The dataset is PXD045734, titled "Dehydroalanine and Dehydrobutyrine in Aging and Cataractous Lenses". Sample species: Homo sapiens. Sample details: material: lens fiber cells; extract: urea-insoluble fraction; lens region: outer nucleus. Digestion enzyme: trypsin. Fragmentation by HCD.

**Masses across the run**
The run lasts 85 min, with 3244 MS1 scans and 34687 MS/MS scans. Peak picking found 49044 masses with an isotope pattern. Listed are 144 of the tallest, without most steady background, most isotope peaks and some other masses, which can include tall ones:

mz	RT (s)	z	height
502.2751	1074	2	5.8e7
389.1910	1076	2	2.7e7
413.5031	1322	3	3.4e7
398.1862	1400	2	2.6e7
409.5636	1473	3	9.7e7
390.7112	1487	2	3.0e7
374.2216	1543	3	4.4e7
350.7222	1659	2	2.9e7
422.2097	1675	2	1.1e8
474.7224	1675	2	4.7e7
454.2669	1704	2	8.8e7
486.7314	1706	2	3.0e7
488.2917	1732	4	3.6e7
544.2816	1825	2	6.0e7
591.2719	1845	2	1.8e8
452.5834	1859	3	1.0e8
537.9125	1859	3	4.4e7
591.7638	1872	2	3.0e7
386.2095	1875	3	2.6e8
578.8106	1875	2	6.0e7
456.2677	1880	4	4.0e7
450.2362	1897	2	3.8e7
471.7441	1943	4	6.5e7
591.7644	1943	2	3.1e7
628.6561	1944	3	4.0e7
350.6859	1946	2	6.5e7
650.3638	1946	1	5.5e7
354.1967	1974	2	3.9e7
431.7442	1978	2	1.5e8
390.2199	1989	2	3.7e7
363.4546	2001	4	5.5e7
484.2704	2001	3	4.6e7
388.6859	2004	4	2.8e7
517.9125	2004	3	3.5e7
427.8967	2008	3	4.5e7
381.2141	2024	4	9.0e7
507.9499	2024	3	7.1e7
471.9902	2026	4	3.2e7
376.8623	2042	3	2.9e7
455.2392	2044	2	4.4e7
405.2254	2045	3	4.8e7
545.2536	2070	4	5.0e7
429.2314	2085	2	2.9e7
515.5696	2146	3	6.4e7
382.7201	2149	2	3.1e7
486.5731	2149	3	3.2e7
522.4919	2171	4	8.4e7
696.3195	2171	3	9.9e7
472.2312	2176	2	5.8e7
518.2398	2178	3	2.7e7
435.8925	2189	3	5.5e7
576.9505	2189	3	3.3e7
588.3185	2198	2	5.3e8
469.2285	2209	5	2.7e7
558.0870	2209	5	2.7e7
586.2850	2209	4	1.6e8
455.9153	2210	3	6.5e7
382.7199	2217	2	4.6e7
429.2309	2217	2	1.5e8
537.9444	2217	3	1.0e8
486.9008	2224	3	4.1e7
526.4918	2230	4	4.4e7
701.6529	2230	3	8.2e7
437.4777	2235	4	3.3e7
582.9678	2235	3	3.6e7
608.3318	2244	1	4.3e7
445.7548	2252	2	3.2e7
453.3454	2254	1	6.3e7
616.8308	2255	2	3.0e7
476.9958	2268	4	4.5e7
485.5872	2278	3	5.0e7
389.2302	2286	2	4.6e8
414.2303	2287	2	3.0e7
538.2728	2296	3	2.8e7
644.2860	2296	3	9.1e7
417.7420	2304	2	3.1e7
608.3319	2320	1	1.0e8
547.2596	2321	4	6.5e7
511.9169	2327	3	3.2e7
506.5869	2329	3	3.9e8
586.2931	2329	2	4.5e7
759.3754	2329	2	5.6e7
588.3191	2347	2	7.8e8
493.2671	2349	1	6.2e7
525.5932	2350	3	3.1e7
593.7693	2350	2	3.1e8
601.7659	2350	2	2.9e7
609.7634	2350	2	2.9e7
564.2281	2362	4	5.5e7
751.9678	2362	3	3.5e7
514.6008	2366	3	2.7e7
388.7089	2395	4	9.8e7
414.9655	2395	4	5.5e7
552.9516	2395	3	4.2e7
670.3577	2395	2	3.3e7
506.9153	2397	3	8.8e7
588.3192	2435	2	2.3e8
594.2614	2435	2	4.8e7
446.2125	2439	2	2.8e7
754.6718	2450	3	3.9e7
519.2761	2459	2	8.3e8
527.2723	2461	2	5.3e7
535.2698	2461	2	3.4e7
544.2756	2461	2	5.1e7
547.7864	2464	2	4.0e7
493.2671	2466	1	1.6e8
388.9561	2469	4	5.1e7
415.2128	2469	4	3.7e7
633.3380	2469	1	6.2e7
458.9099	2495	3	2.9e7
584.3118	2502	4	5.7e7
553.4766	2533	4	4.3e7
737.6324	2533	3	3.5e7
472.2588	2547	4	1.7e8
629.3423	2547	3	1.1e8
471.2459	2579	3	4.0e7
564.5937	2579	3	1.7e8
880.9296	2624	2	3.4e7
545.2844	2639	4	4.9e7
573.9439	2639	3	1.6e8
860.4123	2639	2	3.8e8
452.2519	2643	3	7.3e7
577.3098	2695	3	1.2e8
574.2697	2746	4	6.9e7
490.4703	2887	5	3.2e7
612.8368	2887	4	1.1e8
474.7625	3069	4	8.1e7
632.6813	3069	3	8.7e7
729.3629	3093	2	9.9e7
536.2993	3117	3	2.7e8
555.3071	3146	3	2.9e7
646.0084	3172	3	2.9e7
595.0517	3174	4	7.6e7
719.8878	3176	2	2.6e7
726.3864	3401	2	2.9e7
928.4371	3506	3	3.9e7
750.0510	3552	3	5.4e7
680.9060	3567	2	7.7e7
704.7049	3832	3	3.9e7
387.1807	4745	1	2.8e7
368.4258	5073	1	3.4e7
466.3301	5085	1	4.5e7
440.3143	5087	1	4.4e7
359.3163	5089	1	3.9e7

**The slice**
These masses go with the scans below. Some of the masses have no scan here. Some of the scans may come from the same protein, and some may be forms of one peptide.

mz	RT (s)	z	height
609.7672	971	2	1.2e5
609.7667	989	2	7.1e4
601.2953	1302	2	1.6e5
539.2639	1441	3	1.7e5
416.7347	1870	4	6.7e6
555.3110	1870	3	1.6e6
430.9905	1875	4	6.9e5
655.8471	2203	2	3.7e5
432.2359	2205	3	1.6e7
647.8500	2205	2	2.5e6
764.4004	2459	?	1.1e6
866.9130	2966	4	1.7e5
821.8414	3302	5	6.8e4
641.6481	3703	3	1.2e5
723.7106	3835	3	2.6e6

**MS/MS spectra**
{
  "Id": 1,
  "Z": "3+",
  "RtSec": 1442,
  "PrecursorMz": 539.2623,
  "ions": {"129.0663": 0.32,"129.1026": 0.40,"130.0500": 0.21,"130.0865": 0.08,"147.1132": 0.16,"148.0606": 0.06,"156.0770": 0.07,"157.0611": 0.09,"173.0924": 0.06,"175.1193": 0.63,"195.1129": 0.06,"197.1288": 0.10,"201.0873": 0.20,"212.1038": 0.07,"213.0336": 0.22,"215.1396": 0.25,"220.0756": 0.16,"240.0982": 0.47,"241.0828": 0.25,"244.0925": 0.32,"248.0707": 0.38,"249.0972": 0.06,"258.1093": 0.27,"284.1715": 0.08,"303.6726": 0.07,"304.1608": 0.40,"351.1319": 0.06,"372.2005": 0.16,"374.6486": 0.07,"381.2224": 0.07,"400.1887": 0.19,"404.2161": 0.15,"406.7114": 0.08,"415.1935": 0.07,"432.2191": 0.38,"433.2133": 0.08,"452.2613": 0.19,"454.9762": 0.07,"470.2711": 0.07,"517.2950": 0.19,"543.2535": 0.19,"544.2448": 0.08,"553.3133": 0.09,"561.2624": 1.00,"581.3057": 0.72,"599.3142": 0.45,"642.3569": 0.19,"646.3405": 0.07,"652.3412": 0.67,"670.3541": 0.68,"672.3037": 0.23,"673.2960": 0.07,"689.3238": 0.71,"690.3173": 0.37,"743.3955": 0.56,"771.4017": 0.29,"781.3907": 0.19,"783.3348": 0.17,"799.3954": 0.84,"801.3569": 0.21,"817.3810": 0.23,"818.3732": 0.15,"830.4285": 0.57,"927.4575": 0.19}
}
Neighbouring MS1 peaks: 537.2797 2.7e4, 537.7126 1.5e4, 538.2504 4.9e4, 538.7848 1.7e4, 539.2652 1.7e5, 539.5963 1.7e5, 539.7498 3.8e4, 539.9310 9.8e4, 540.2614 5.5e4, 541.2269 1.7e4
Proposed sequence: EIRAEAEQQQ[Deamidated]QER (85%); else EIRAEAEQQQQ[Deamidated]ER (15%)
Positional isomers that this scan does not fully resolve.
Matched peaks for the leading candidate:
| m/z | ion |
|---|---|
| 175.1193 | y1 |
| 304.1608 | y2 |
| 432.2191 | y3 |
| 561.2624 | y4 |
| 689.3238 | y5 |
| 817.3810 | y6 |
| 470.2711 | b4 |
| 599.3142 | b5 |
| 670.3541 | b6 |
| 799.3954 | b7 |
| 927.4575 | b8 |
| 415.1935 | y3-NH3 |
| 543.2535 | y4-H2O |
| 544.2448 | y4-NH3 |
| 672.3037 | y5-NH3 |
| 400.1887 | y6-H2O++ |
| 381.2224 | b3-H2O |
| 452.2613 | b4-H2O |
| 581.3057 | b5-H2O |
| 652.3412 | b6-H2O |
| 781.3907 | b7-H2O |
| 215.1396 | a2 |
| 642.3569 | a6 |
| 771.4017 | a7 |
| 173.0924 | internal-AE-CO |
| 201.0873 | internal-AE |
| 240.0982 | internal-EQ-H2O |
| 258.1093 | internal-EQ |

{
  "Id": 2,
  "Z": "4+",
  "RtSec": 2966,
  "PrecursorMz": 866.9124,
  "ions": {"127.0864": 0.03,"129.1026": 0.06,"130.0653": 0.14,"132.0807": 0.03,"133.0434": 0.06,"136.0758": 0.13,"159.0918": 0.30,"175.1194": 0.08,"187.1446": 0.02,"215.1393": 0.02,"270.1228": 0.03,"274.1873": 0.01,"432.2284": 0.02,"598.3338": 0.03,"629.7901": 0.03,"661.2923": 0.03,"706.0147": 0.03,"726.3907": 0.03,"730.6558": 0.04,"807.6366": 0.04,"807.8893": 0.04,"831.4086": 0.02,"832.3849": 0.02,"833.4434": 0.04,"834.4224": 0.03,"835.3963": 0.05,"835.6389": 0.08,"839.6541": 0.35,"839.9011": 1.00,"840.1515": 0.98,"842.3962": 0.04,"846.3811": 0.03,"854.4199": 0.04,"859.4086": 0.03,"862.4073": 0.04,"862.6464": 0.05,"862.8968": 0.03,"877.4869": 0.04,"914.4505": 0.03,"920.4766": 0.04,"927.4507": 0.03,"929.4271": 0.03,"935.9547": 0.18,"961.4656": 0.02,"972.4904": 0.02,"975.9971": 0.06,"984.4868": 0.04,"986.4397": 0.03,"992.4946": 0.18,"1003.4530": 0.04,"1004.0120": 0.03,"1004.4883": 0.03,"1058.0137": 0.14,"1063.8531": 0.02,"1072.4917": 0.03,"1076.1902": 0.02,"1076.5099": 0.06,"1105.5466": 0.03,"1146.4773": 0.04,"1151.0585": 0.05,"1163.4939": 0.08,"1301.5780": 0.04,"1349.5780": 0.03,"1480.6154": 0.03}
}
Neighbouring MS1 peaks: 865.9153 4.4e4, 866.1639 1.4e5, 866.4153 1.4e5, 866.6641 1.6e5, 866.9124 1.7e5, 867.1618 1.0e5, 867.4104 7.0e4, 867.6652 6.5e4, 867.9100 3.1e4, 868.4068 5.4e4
Proposed sequence: C[Carbamidomethyl]NSIRVESGC[Carbamidomethyl]WMIYERPNYQGHQYFLR at M+1 (99%)
Matched peaks:
| m/z | ion |
|---|---|
| 175.1194 | y1 |
| 598.3338 | y4 |
| 726.3907 | y5 |
| 432.2284 | y6++ |
| 920.4766 | y7 |
| 854.4199 | y13++ |
| 935.9547 | y14++ |
| 992.4946 | y15++ |
| 1058.0137 | y16++ |
| 1151.0585 | y17++ |
| 1063.8531 | y25+++ |
| 859.4086 | b7 |
| 1003.4530 | b9 |
| 1163.4939 | b10 |
| 1349.5780 | b11 |
| 1480.6154 | b12 |
| 927.4507 | y14-NH3++ |
| 929.4271 | b8-NH3 |
| 986.4397 | b9-NH3 |
| 1146.4773 | b10-NH3 |
| 133.0434 | a1 |
| 831.4086 | a7 |
| 862.4073 | prec-NH3++++ |
| 136.0758 | imm Y |
| 159.0918 | imm W |

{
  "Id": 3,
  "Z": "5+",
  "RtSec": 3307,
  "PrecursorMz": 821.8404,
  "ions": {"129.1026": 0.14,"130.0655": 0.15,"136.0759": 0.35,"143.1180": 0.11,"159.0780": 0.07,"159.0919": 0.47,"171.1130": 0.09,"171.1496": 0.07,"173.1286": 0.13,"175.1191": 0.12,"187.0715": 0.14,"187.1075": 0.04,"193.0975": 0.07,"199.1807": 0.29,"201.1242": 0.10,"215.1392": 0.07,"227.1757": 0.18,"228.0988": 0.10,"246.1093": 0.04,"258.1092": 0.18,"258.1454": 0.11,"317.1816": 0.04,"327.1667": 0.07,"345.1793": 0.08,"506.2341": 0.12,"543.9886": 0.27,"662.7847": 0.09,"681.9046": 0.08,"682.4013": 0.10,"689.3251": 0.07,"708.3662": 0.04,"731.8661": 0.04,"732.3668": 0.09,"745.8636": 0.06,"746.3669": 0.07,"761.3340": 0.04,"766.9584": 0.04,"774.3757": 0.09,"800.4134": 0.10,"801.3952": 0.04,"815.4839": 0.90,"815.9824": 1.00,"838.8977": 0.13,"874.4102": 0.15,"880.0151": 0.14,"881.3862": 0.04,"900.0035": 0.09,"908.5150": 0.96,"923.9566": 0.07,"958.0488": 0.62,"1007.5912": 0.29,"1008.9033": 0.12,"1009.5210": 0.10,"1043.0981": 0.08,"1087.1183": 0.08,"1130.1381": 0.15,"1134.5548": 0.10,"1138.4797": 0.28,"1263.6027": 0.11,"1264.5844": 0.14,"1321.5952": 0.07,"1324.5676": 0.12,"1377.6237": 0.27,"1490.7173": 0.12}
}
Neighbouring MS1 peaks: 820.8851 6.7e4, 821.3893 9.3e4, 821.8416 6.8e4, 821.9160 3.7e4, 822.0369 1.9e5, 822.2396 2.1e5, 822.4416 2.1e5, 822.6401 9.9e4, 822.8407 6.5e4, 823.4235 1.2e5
Proposed sequence: ILTVEDHYYEGGIGEAVSSAVVGEPGITVTHLAVNRVPR (90%)
Matched peaks:
| m/z | ion |
|---|---|
| 175.1191 | y1 |
| 681.9046 | y12++ |
| 766.9584 | y14++ |
| 815.4839 | y15++ |
| 543.9886 | y15+++ |
| 880.0151 | y16++ |
| 908.5150 | y17++ |
| 958.0488 | y18++ |
| 1007.5912 | y19++ |
| 1043.0981 | y20++ |
| 1130.1381 | y22++ |
| 227.1757 | b2 |
| 1134.5548 | b9 |
| 1263.6027 | b10 |
| 1377.6237 | b12 |
| 689.3251 | b12++ |
| 1490.7173 | b13 |
| 745.8636 | b13++ |
| 774.3757 | b14++ |
| 838.8977 | b15++ |
| 874.4102 | b16++ |
| 923.9566 | b17++ |
| 900.0035 | y17-NH3++ |
| 199.1807 | a2 |
| 143.1180 | internal-GI-CO |
| 159.0780 | internal-SA |
| 171.1130 | internal-GI |
| 173.1286 | internal-TV-CO |
| 187.0715 | internal-EG |
| 187.1075 | internal-VS |
| 201.1242 | internal-TV |
| 215.1392 | internal-LT |
| 228.0988 | internal-SSA-H2O |
| 246.1093 | internal-SSA |
| 258.1092 | internal-GEA |
| 258.1454 | internal-AVS |
| 345.1793 | internal-AVSS |
| 136.0759 | imm Y |
| 682.4013 | y12++ M+1 |
| 746.3669 | b13++ M+1 |
| 815.9824 | y15++ M+1 |

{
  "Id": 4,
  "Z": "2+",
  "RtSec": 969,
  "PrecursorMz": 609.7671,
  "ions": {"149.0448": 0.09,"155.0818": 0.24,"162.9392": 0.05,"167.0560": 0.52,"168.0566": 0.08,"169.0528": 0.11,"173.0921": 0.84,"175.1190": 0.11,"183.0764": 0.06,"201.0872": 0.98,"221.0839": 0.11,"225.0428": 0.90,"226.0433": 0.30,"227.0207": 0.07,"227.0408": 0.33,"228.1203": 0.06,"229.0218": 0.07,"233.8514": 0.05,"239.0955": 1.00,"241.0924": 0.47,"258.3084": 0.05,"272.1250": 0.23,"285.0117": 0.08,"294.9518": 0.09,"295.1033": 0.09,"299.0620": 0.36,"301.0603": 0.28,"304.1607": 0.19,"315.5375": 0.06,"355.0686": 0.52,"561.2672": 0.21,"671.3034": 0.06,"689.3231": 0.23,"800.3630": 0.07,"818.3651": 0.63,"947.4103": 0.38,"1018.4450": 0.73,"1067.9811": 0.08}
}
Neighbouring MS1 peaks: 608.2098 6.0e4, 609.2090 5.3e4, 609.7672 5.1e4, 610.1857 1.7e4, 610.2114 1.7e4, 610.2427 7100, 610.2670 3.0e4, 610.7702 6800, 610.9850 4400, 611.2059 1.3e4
Compared with scan 1, the neutral mass is about 397.25 Da lighter. The peaks in common include scan 1's y1, y2, y4 and y5.
Proposed sequence: AEAEQ[Deamidated]QQQ[Deamidated]ER (60%); else AEAEQ[Deamidated]QQ[Deamidated]QER (35%)
Positional isomers that this scan does not fully resolve.
Matched peaks for the leading candidate:
| m/z | ion |
|---|---|
| 175.1190 | y1 |
| 304.1607 | y2 |
| 561.2672 | y4 |
| 689.3231 | y5 |
| 818.3651 | y6 |
| 947.4103 | y7 |
| 1018.4450 | y8 |
| 201.0872 | b2 |
| 272.1250 | b3 |
| 183.0764 | b2-H2O |
| 173.0921 | a2 |

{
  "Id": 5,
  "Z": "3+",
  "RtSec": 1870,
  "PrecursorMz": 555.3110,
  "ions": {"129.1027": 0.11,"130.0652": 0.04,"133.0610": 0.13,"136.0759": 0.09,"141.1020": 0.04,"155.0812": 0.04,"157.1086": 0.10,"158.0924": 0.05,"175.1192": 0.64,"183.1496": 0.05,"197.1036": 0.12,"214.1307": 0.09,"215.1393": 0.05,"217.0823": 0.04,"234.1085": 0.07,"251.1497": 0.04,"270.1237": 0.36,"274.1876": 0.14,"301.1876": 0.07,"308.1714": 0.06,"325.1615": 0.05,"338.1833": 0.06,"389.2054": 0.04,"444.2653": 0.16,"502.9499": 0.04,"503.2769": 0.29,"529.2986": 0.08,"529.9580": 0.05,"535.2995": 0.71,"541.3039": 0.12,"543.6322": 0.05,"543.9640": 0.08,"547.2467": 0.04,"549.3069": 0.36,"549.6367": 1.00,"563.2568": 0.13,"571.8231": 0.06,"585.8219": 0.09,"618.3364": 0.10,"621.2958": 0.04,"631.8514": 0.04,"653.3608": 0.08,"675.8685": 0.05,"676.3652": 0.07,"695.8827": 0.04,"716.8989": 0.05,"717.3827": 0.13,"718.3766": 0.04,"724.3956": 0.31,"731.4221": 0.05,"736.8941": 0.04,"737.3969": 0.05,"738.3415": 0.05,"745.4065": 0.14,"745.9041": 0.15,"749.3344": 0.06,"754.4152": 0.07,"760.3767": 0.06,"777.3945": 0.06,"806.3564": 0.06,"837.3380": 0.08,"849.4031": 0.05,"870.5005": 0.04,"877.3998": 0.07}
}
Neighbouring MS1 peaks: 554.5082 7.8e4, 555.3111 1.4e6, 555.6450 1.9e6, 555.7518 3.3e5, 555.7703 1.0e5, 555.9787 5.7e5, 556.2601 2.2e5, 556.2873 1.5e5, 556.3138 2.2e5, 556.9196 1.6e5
Proposed sequence: GRQYLLRPGEYRR (99%)
Matched peaks:
| m/z | ion |
|---|---|
| 175.1192 | y1 |
| 777.3945 | y6 |
| 389.2054 | y6++ |
| 214.1307 | b2 |
| 618.3364 | b5 |
| 731.4221 | b6 |
| 444.2653 | b7++ |
| 585.8219 | b10++ |
| 745.4065 | b12++ |
| 157.1086 | y1-H2O |
| 158.0924 | y1-NH3 |
| 760.3767 | y6-NH3 |
| 571.8231 | y9-NH3++ |
| 653.3608 | y10-NH3++ |
| 716.8989 | y11-H2O++ |
| 717.3827 | y11-NH3++ |
| 197.1036 | b2-NH3 |
| 325.1615 | b3-NH3 |
| 870.5005 | b7-NH3 |
| 736.8941 | b12-NH3++ |
| 549.3069 | prec-H2O+++ |
| 549.6367 | prec-NH3+++ |
| 155.0812 | internal-PG |
| 136.0759 | imm Y |
| 737.3969 | b12-NH3++ M+1 |
| 745.9041 | b12++ M+1 |

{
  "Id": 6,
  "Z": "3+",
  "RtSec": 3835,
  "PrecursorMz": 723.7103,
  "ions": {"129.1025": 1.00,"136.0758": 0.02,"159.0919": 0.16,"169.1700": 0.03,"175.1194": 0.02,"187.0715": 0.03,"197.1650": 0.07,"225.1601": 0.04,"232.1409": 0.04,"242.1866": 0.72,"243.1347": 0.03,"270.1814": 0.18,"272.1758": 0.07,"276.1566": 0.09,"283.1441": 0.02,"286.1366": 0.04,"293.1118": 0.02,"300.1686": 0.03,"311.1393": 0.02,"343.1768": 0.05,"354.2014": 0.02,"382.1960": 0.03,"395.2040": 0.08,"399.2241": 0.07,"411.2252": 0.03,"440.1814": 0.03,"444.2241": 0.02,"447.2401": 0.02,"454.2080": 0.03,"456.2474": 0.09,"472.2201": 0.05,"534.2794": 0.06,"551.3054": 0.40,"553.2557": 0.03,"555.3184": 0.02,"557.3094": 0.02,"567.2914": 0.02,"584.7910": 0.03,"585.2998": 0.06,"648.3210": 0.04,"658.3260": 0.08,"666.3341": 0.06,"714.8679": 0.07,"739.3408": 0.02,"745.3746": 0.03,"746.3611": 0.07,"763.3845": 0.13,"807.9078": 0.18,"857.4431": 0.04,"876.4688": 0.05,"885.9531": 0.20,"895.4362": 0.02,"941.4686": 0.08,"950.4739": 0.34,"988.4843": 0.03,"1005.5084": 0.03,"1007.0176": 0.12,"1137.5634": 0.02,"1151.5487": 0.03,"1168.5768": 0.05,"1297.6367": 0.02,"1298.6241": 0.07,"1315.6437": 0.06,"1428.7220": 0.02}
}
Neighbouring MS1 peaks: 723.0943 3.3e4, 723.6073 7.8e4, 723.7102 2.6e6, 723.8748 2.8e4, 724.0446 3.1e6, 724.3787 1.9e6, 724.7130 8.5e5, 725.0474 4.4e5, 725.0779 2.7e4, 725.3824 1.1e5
Proposed sequence: KPQGGSGEIKTPEN[Deamidated]DLQ[Deamidated]RGR (50%)
Matched peaks:
| m/z | ion |
|---|---|
| 175.1194 | y1 |
| 232.1409 | y2 |
| 745.3746 | y6 |
| 1315.6437 | y11 |
| 658.3260 | y11++ |
| 1428.7220 | y12 |
| 714.8679 | y12++ |
| 807.9078 | y14++ |
| 411.2252 | b4 |
| 1297.6367 | y11-H2O |
| 1298.6241 | y11-NH3 |

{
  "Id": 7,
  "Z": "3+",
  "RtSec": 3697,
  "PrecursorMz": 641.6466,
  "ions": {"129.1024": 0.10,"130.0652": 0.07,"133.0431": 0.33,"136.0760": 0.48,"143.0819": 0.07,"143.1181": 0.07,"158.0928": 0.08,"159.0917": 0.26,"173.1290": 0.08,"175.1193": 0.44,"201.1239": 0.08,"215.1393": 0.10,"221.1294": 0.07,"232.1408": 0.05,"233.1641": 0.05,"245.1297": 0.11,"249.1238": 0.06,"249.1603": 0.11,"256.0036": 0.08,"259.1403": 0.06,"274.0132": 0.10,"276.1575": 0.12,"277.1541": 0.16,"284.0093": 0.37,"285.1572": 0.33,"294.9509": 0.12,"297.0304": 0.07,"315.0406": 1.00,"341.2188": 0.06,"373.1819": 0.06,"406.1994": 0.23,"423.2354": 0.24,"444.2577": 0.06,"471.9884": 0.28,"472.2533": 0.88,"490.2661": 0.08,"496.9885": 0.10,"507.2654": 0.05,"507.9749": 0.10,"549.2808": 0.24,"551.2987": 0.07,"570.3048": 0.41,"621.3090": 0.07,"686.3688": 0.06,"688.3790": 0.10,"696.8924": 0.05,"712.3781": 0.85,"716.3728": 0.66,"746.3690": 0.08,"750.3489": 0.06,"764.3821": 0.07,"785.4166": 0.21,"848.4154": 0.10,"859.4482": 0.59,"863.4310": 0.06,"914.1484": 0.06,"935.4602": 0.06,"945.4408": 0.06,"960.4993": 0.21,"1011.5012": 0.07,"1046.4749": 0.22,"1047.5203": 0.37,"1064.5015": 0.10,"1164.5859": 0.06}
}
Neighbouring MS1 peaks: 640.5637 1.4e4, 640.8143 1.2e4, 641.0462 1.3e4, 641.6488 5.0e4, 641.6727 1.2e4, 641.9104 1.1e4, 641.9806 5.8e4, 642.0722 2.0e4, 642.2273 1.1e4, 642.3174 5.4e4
Proposed sequence: N[Deamidated]RTVPFC[Carbamidomethyl]STFAAFFTR (98%)
Matched peaks:
| m/z | ion |
|---|---|
| 175.1193 | y1 |
| 423.2354 | y3 |
| 570.3048 | y4 |
| 712.3781 | y6 |
| 859.4482 | y7 |
| 960.4993 | y8 |
| 1047.5203 | y9 |
| 373.1819 | b3 |
| 472.2533 | b4 |
| 285.1572 | b5++ |
| 716.3728 | b6 |
| 158.0928 | y1-NH3 |
| 259.1403 | y2-NH3 |
| 551.2987 | b5-H2O |
| 1046.4749 | b9-H2O |
| 444.2577 | a4 |
| 688.3790 | a6 |
| 143.0819 | internal-AA |
| 173.1290 | internal-TV-CO |
| 201.1239 | internal-TV |
| 221.1294 | internal-TF-CO |
| 245.1297 | internal-PF |
| 249.1238 | internal-TF |
| 133.0431 | imm C(cam) |

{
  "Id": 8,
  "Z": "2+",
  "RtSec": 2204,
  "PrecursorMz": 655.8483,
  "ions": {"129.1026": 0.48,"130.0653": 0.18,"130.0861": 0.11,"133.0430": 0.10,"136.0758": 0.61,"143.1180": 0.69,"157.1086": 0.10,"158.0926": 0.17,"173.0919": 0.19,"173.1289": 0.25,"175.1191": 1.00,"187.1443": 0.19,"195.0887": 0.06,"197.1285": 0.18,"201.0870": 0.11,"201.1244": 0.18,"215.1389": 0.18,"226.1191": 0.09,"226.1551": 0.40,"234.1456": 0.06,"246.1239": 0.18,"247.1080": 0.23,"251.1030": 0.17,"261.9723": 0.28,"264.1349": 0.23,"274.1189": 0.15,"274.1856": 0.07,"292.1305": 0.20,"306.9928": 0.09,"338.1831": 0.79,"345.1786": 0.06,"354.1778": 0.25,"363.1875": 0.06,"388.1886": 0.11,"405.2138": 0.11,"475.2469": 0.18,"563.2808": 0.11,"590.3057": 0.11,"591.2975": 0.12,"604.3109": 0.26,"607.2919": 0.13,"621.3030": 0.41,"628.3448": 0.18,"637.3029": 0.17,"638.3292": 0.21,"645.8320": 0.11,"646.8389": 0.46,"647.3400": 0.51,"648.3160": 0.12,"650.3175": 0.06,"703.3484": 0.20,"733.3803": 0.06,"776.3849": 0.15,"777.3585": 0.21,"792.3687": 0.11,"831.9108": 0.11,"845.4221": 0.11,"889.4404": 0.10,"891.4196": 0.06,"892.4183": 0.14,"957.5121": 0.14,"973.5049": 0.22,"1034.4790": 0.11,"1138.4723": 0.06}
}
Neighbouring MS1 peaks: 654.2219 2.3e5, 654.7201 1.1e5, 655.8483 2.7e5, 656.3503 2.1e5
Proposed sequence: QYLLRP[Oxidation]GEYR (50%)
Matched peaks:
| m/z | ion |
|---|---|
| 175.1191 | y1 |
| 338.1831 | y2 |
| 637.3029 | y5 |
| 292.1305 | b2 |
| 405.2138 | b3 |
| 973.5049 | b8 |
| 157.1086 | y1-H2O |
| 158.0926 | y1-NH3 |
| 274.1189 | b2-H2O |
| 388.1886 | b3-NH3 |
| 264.1349 | a2 |
| 646.8389 | prec-H2O++ |
| 647.3400 | prec-NH3++ |
| 136.0758 | imm Y |

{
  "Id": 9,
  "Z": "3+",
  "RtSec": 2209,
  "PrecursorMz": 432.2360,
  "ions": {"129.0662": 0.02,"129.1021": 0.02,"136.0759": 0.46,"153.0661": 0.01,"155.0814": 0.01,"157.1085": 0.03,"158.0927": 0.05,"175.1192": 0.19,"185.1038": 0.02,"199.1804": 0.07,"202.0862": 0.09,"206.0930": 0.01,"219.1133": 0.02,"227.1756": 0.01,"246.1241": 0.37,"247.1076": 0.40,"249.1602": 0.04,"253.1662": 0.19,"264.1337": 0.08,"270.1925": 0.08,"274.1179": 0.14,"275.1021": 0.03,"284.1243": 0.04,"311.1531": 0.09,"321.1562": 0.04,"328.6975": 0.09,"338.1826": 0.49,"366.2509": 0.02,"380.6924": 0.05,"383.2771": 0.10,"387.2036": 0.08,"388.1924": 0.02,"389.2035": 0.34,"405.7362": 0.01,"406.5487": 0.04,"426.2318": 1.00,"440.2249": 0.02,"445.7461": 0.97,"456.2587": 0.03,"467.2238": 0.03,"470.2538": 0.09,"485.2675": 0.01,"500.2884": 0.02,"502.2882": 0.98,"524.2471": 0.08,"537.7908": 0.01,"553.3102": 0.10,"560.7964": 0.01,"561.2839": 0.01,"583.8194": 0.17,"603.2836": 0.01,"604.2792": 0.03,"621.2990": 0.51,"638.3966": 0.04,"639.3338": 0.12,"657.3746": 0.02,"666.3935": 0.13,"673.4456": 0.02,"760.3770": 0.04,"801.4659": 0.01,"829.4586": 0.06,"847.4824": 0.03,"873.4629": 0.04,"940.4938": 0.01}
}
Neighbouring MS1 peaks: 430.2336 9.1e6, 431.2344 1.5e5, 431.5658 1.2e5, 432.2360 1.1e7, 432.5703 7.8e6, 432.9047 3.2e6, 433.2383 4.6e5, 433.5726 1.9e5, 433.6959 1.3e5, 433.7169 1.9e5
Proposed sequence: QYLLRPGEYR (99%)
Matched peaks:
| m/z | ion |
|---|---|
| 175.1192 | y1 |
| 338.1826 | y2 |
| 467.2238 | y3 |
| 524.2471 | y4 |
| 621.2990 | y5 |
| 311.1531 | y5++ |
| 389.2035 | y6++ |
| 445.7461 | y7++ |
| 502.2882 | y8++ |
| 583.8194 | y9++ |
| 560.7964 | b9++ |
| 157.1085 | y1-H2O |
| 158.0927 | y1-NH3 |
| 321.1562 | y2-NH3 |
| 603.2836 | y5-H2O |
| 604.2792 | y5-NH3 |
| 760.3770 | y6-NH3 |
| 380.6924 | y6-NH3++ |
| 873.4629 | y7-NH3 |
| 274.1179 | b2-H2O |
| 275.1021 | b2-NH3 |
| 387.2036 | b3-H2O |
| 500.2884 | b4-H2O |
| 657.3746 | b5-NH3 |
| 328.6975 | b5-H2O++ |
| 405.7362 | b7-H2O++ |
| 940.4938 | b8-NH3 |
| 470.2538 | b8-H2O++ |
| 264.1337 | a2 |
| 426.2318 | prec-H2O+++ |
| 155.0814 | internal-PG |
| 199.1804 | internal-LL-CO |
| 227.1756 | internal-LL |
| 270.1925 | internal-LR |
| 284.1243 | internal-PGE |
| 383.2771 | internal-LLR |
| 440.2249 | internal-RPGE |
| 136.0759 | imm Y |

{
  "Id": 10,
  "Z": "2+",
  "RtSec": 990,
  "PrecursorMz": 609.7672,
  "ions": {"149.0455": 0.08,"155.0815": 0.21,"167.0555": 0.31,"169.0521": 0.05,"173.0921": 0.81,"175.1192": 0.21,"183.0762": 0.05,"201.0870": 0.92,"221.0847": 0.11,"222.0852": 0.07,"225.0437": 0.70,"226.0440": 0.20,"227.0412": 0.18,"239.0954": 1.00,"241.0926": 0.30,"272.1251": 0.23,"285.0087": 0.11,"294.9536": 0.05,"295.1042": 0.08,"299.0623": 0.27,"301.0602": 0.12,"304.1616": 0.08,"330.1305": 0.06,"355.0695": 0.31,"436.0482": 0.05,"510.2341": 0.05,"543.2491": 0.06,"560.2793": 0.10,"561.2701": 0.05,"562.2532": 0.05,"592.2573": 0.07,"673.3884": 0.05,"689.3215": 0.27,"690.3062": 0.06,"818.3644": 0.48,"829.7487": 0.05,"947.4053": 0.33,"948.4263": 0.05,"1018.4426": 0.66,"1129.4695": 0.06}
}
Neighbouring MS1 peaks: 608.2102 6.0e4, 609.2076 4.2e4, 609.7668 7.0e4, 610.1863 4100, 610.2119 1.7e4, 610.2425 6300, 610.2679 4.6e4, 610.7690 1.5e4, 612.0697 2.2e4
Compared with scan 1, the neutral mass is about 397.25 Da lighter. Recurring here: that scan's y1, y2 and y5.
Proposed sequence: AEAEQ[Deamidated]Q[Deamidated]QQER (80%); else AEAEQ[Deamidated]QQ[Deamidated]QER (5%); else AEAEQ[Deamidated]QQQ[Deamidated]ER (5%)
Positional isomers that this scan does not fully resolve.
Matched peaks for the leading candidate:
| m/z | ion |
|---|---|
| 175.1192 | y1 |
| 304.1616 | y2 |
| 560.2793 | y4 |
| 689.3215 | y5 |
| 818.3644 | y6 |
| 947.4053 | y7 |
| 1018.4426 | y8 |
| 201.0870 | b2 |
| 272.1251 | b3 |
| 543.2491 | y4-NH3 |
| 1129.4695 | y9-H2O |
| 183.0762 | b2-H2O |
| 173.0921 | a2 |
| 330.1305 | internal-EAE |

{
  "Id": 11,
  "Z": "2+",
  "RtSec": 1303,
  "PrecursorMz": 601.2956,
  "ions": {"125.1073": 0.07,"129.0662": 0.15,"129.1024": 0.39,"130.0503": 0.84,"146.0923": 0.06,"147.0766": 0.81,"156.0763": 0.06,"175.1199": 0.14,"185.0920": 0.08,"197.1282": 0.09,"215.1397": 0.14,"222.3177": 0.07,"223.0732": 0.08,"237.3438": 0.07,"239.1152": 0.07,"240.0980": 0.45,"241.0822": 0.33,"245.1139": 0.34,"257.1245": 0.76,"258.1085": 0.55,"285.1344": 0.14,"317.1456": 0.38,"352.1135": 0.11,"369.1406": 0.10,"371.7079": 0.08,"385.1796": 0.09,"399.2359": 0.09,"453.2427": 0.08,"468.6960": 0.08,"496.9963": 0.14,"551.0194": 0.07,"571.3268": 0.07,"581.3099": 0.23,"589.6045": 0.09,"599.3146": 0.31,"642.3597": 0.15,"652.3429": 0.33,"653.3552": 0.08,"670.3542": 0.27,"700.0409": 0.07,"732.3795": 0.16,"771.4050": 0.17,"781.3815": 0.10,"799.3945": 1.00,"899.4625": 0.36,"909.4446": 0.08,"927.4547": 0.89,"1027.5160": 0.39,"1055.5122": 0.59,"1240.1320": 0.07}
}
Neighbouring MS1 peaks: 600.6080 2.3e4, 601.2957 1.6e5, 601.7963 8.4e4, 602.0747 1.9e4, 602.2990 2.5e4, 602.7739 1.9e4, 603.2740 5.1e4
Against scan 1, this peptide measures about 414.19 Da lighter. Shared peaks include scan 1's b5, b6, b7 and b8. Shifted by that mass: scan 1's y4 to 147.0766 (y1 here).
Proposed sequence: EIRAEAEQQQ (99%)
Matched peaks:
| m/z | ion |
|---|---|
| 147.0766 | y1 |
| 399.2359 | b3 |
| 599.3146 | b5 |
| 670.3542 | b6 |
| 799.3945 | b7 |
| 927.4547 | b8 |
| 1055.5122 | b9 |
| 129.0662 | y1-H2O |
| 130.0503 | y1-NH3 |
| 257.1245 | y2-H2O |
| 258.1085 | y2-NH3 |
| 453.2427 | b4-NH3 |
| 581.3099 | b5-H2O |
| 652.3429 | b6-H2O |
| 781.3815 | b7-H2O |
| 909.4446 | b8-H2O |
| 215.1397 | a2 |
| 642.3597 | a6 |
| 771.4050 | a7 |
| 899.4625 | a8 |
| 1027.5160 | a9 |

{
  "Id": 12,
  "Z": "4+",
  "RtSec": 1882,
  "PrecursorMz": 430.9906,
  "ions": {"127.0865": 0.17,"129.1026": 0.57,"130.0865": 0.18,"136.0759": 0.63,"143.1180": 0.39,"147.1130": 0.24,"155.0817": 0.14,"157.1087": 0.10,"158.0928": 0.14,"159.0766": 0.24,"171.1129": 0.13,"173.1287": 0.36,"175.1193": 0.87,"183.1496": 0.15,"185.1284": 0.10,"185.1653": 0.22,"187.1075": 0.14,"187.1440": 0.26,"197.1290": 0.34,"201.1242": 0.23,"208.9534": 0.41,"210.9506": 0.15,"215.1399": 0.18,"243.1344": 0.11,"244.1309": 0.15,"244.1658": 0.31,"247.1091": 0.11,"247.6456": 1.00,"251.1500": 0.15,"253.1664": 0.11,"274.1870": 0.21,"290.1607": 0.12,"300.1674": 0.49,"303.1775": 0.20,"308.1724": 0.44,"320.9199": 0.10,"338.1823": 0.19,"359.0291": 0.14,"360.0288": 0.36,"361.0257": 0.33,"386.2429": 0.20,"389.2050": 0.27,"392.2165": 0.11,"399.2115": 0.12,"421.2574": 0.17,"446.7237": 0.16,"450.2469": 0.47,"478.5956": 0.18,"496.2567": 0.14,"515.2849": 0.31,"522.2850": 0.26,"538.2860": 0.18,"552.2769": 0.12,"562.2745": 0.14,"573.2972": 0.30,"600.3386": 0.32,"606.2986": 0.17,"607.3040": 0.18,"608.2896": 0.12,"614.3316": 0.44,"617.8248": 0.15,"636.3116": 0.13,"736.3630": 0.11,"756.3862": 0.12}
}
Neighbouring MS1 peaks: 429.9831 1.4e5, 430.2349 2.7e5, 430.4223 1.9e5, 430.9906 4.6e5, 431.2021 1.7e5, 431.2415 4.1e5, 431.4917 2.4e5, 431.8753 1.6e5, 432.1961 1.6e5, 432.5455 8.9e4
Relative to scan 5, this peptide measures about 57.02 Da heavier. Shared peaks include that scan's y1 and y6++. Moved by the same mass, divided by the ion's charge: that scan's b10++ to 614.3316.
Proposed sequence: [Carbamidomethyl]-GRQYLLRPGEYRR (60%)
Matched peaks:
| m/z | ion |
|---|---|
| 175.1193 | y1 |
| 247.6456 | y3++ |
| 389.2050 | y6++ |
| 399.2115 | b3 |
| 562.2745 | b4 |
| 338.1823 | b5++ |
| 614.3316 | b10++ |
| 157.1087 | y1-H2O |
| 158.0928 | y1-NH3 |
| 606.2986 | y4-NH3 |
| 515.2849 | y8-NH3++ |
| 136.0759 | imm Y |

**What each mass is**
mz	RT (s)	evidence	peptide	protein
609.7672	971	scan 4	AEAEQ[Deamidated]QQQ[Deamidated]ER (site uncertain)	BFSP2
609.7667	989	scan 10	AEAEQ[Deamidated]Q[Deamidated]QQER (site uncertain)	BFSP2
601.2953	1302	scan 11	EIRAEAEQQQ	BFSP2
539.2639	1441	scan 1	EIRAEAEQQQ[Deamidated]QER (site uncertain)	BFSP2
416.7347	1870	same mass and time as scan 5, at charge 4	GRQYLLRPGEYRR	CRYGB
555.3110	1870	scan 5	GRQYLLRPGEYRR	CRYGB
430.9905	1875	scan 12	[Carbamidomethyl]-GRQYLLRPGEYRR (uncertain)	CRYGB, if the peptide is right
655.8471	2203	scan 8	QYLLRP[Oxidation]GEYR (only a guess)	CRYGB, if the peptide is right
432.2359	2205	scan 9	QYLLRPGEYR	CRYGB
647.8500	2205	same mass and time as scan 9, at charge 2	QYLLRPGEYR	CRYGB
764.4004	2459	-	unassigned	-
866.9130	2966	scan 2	C[Carbamidomethyl]NSIRVESGC[Carbamidomethyl]WMIYERPNYQGHQYFLR at M+1	CRYGB
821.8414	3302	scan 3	ILTVEDHYYEGGIGEAVSSAVVGEPGITVTHLAVNRVPR	TKT
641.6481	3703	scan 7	N[Deamidated]RTVPFC[Carbamidomethyl]STFAAFFTR	TKT
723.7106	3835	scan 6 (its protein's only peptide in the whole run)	KPQGGSGEIKTPEN[Deamidated]DLQ[Deamidated]RGR (only a guess)	PANK1, if the peptide is right (rests on one peptide)

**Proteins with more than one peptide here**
- Scans 1, 4, 10 and 11: 3 peptides of Phakinin (BFSP2, Q13515). These scans cover residues 376-388 of its 415 residues.
- Scans 2, 5 and 9: 3 peptides of Gamma-crystallin B (CRYGB, P07316). These scans cover residues 33-59 and 142-154 of its 175 residues. Scans 8 and 12 may belong here too.
- Scans 3 and 7: 2 peptides of Transketolase (TKT, P29401). These scans cover residues 380-395 and 556-594 of its 623 residues.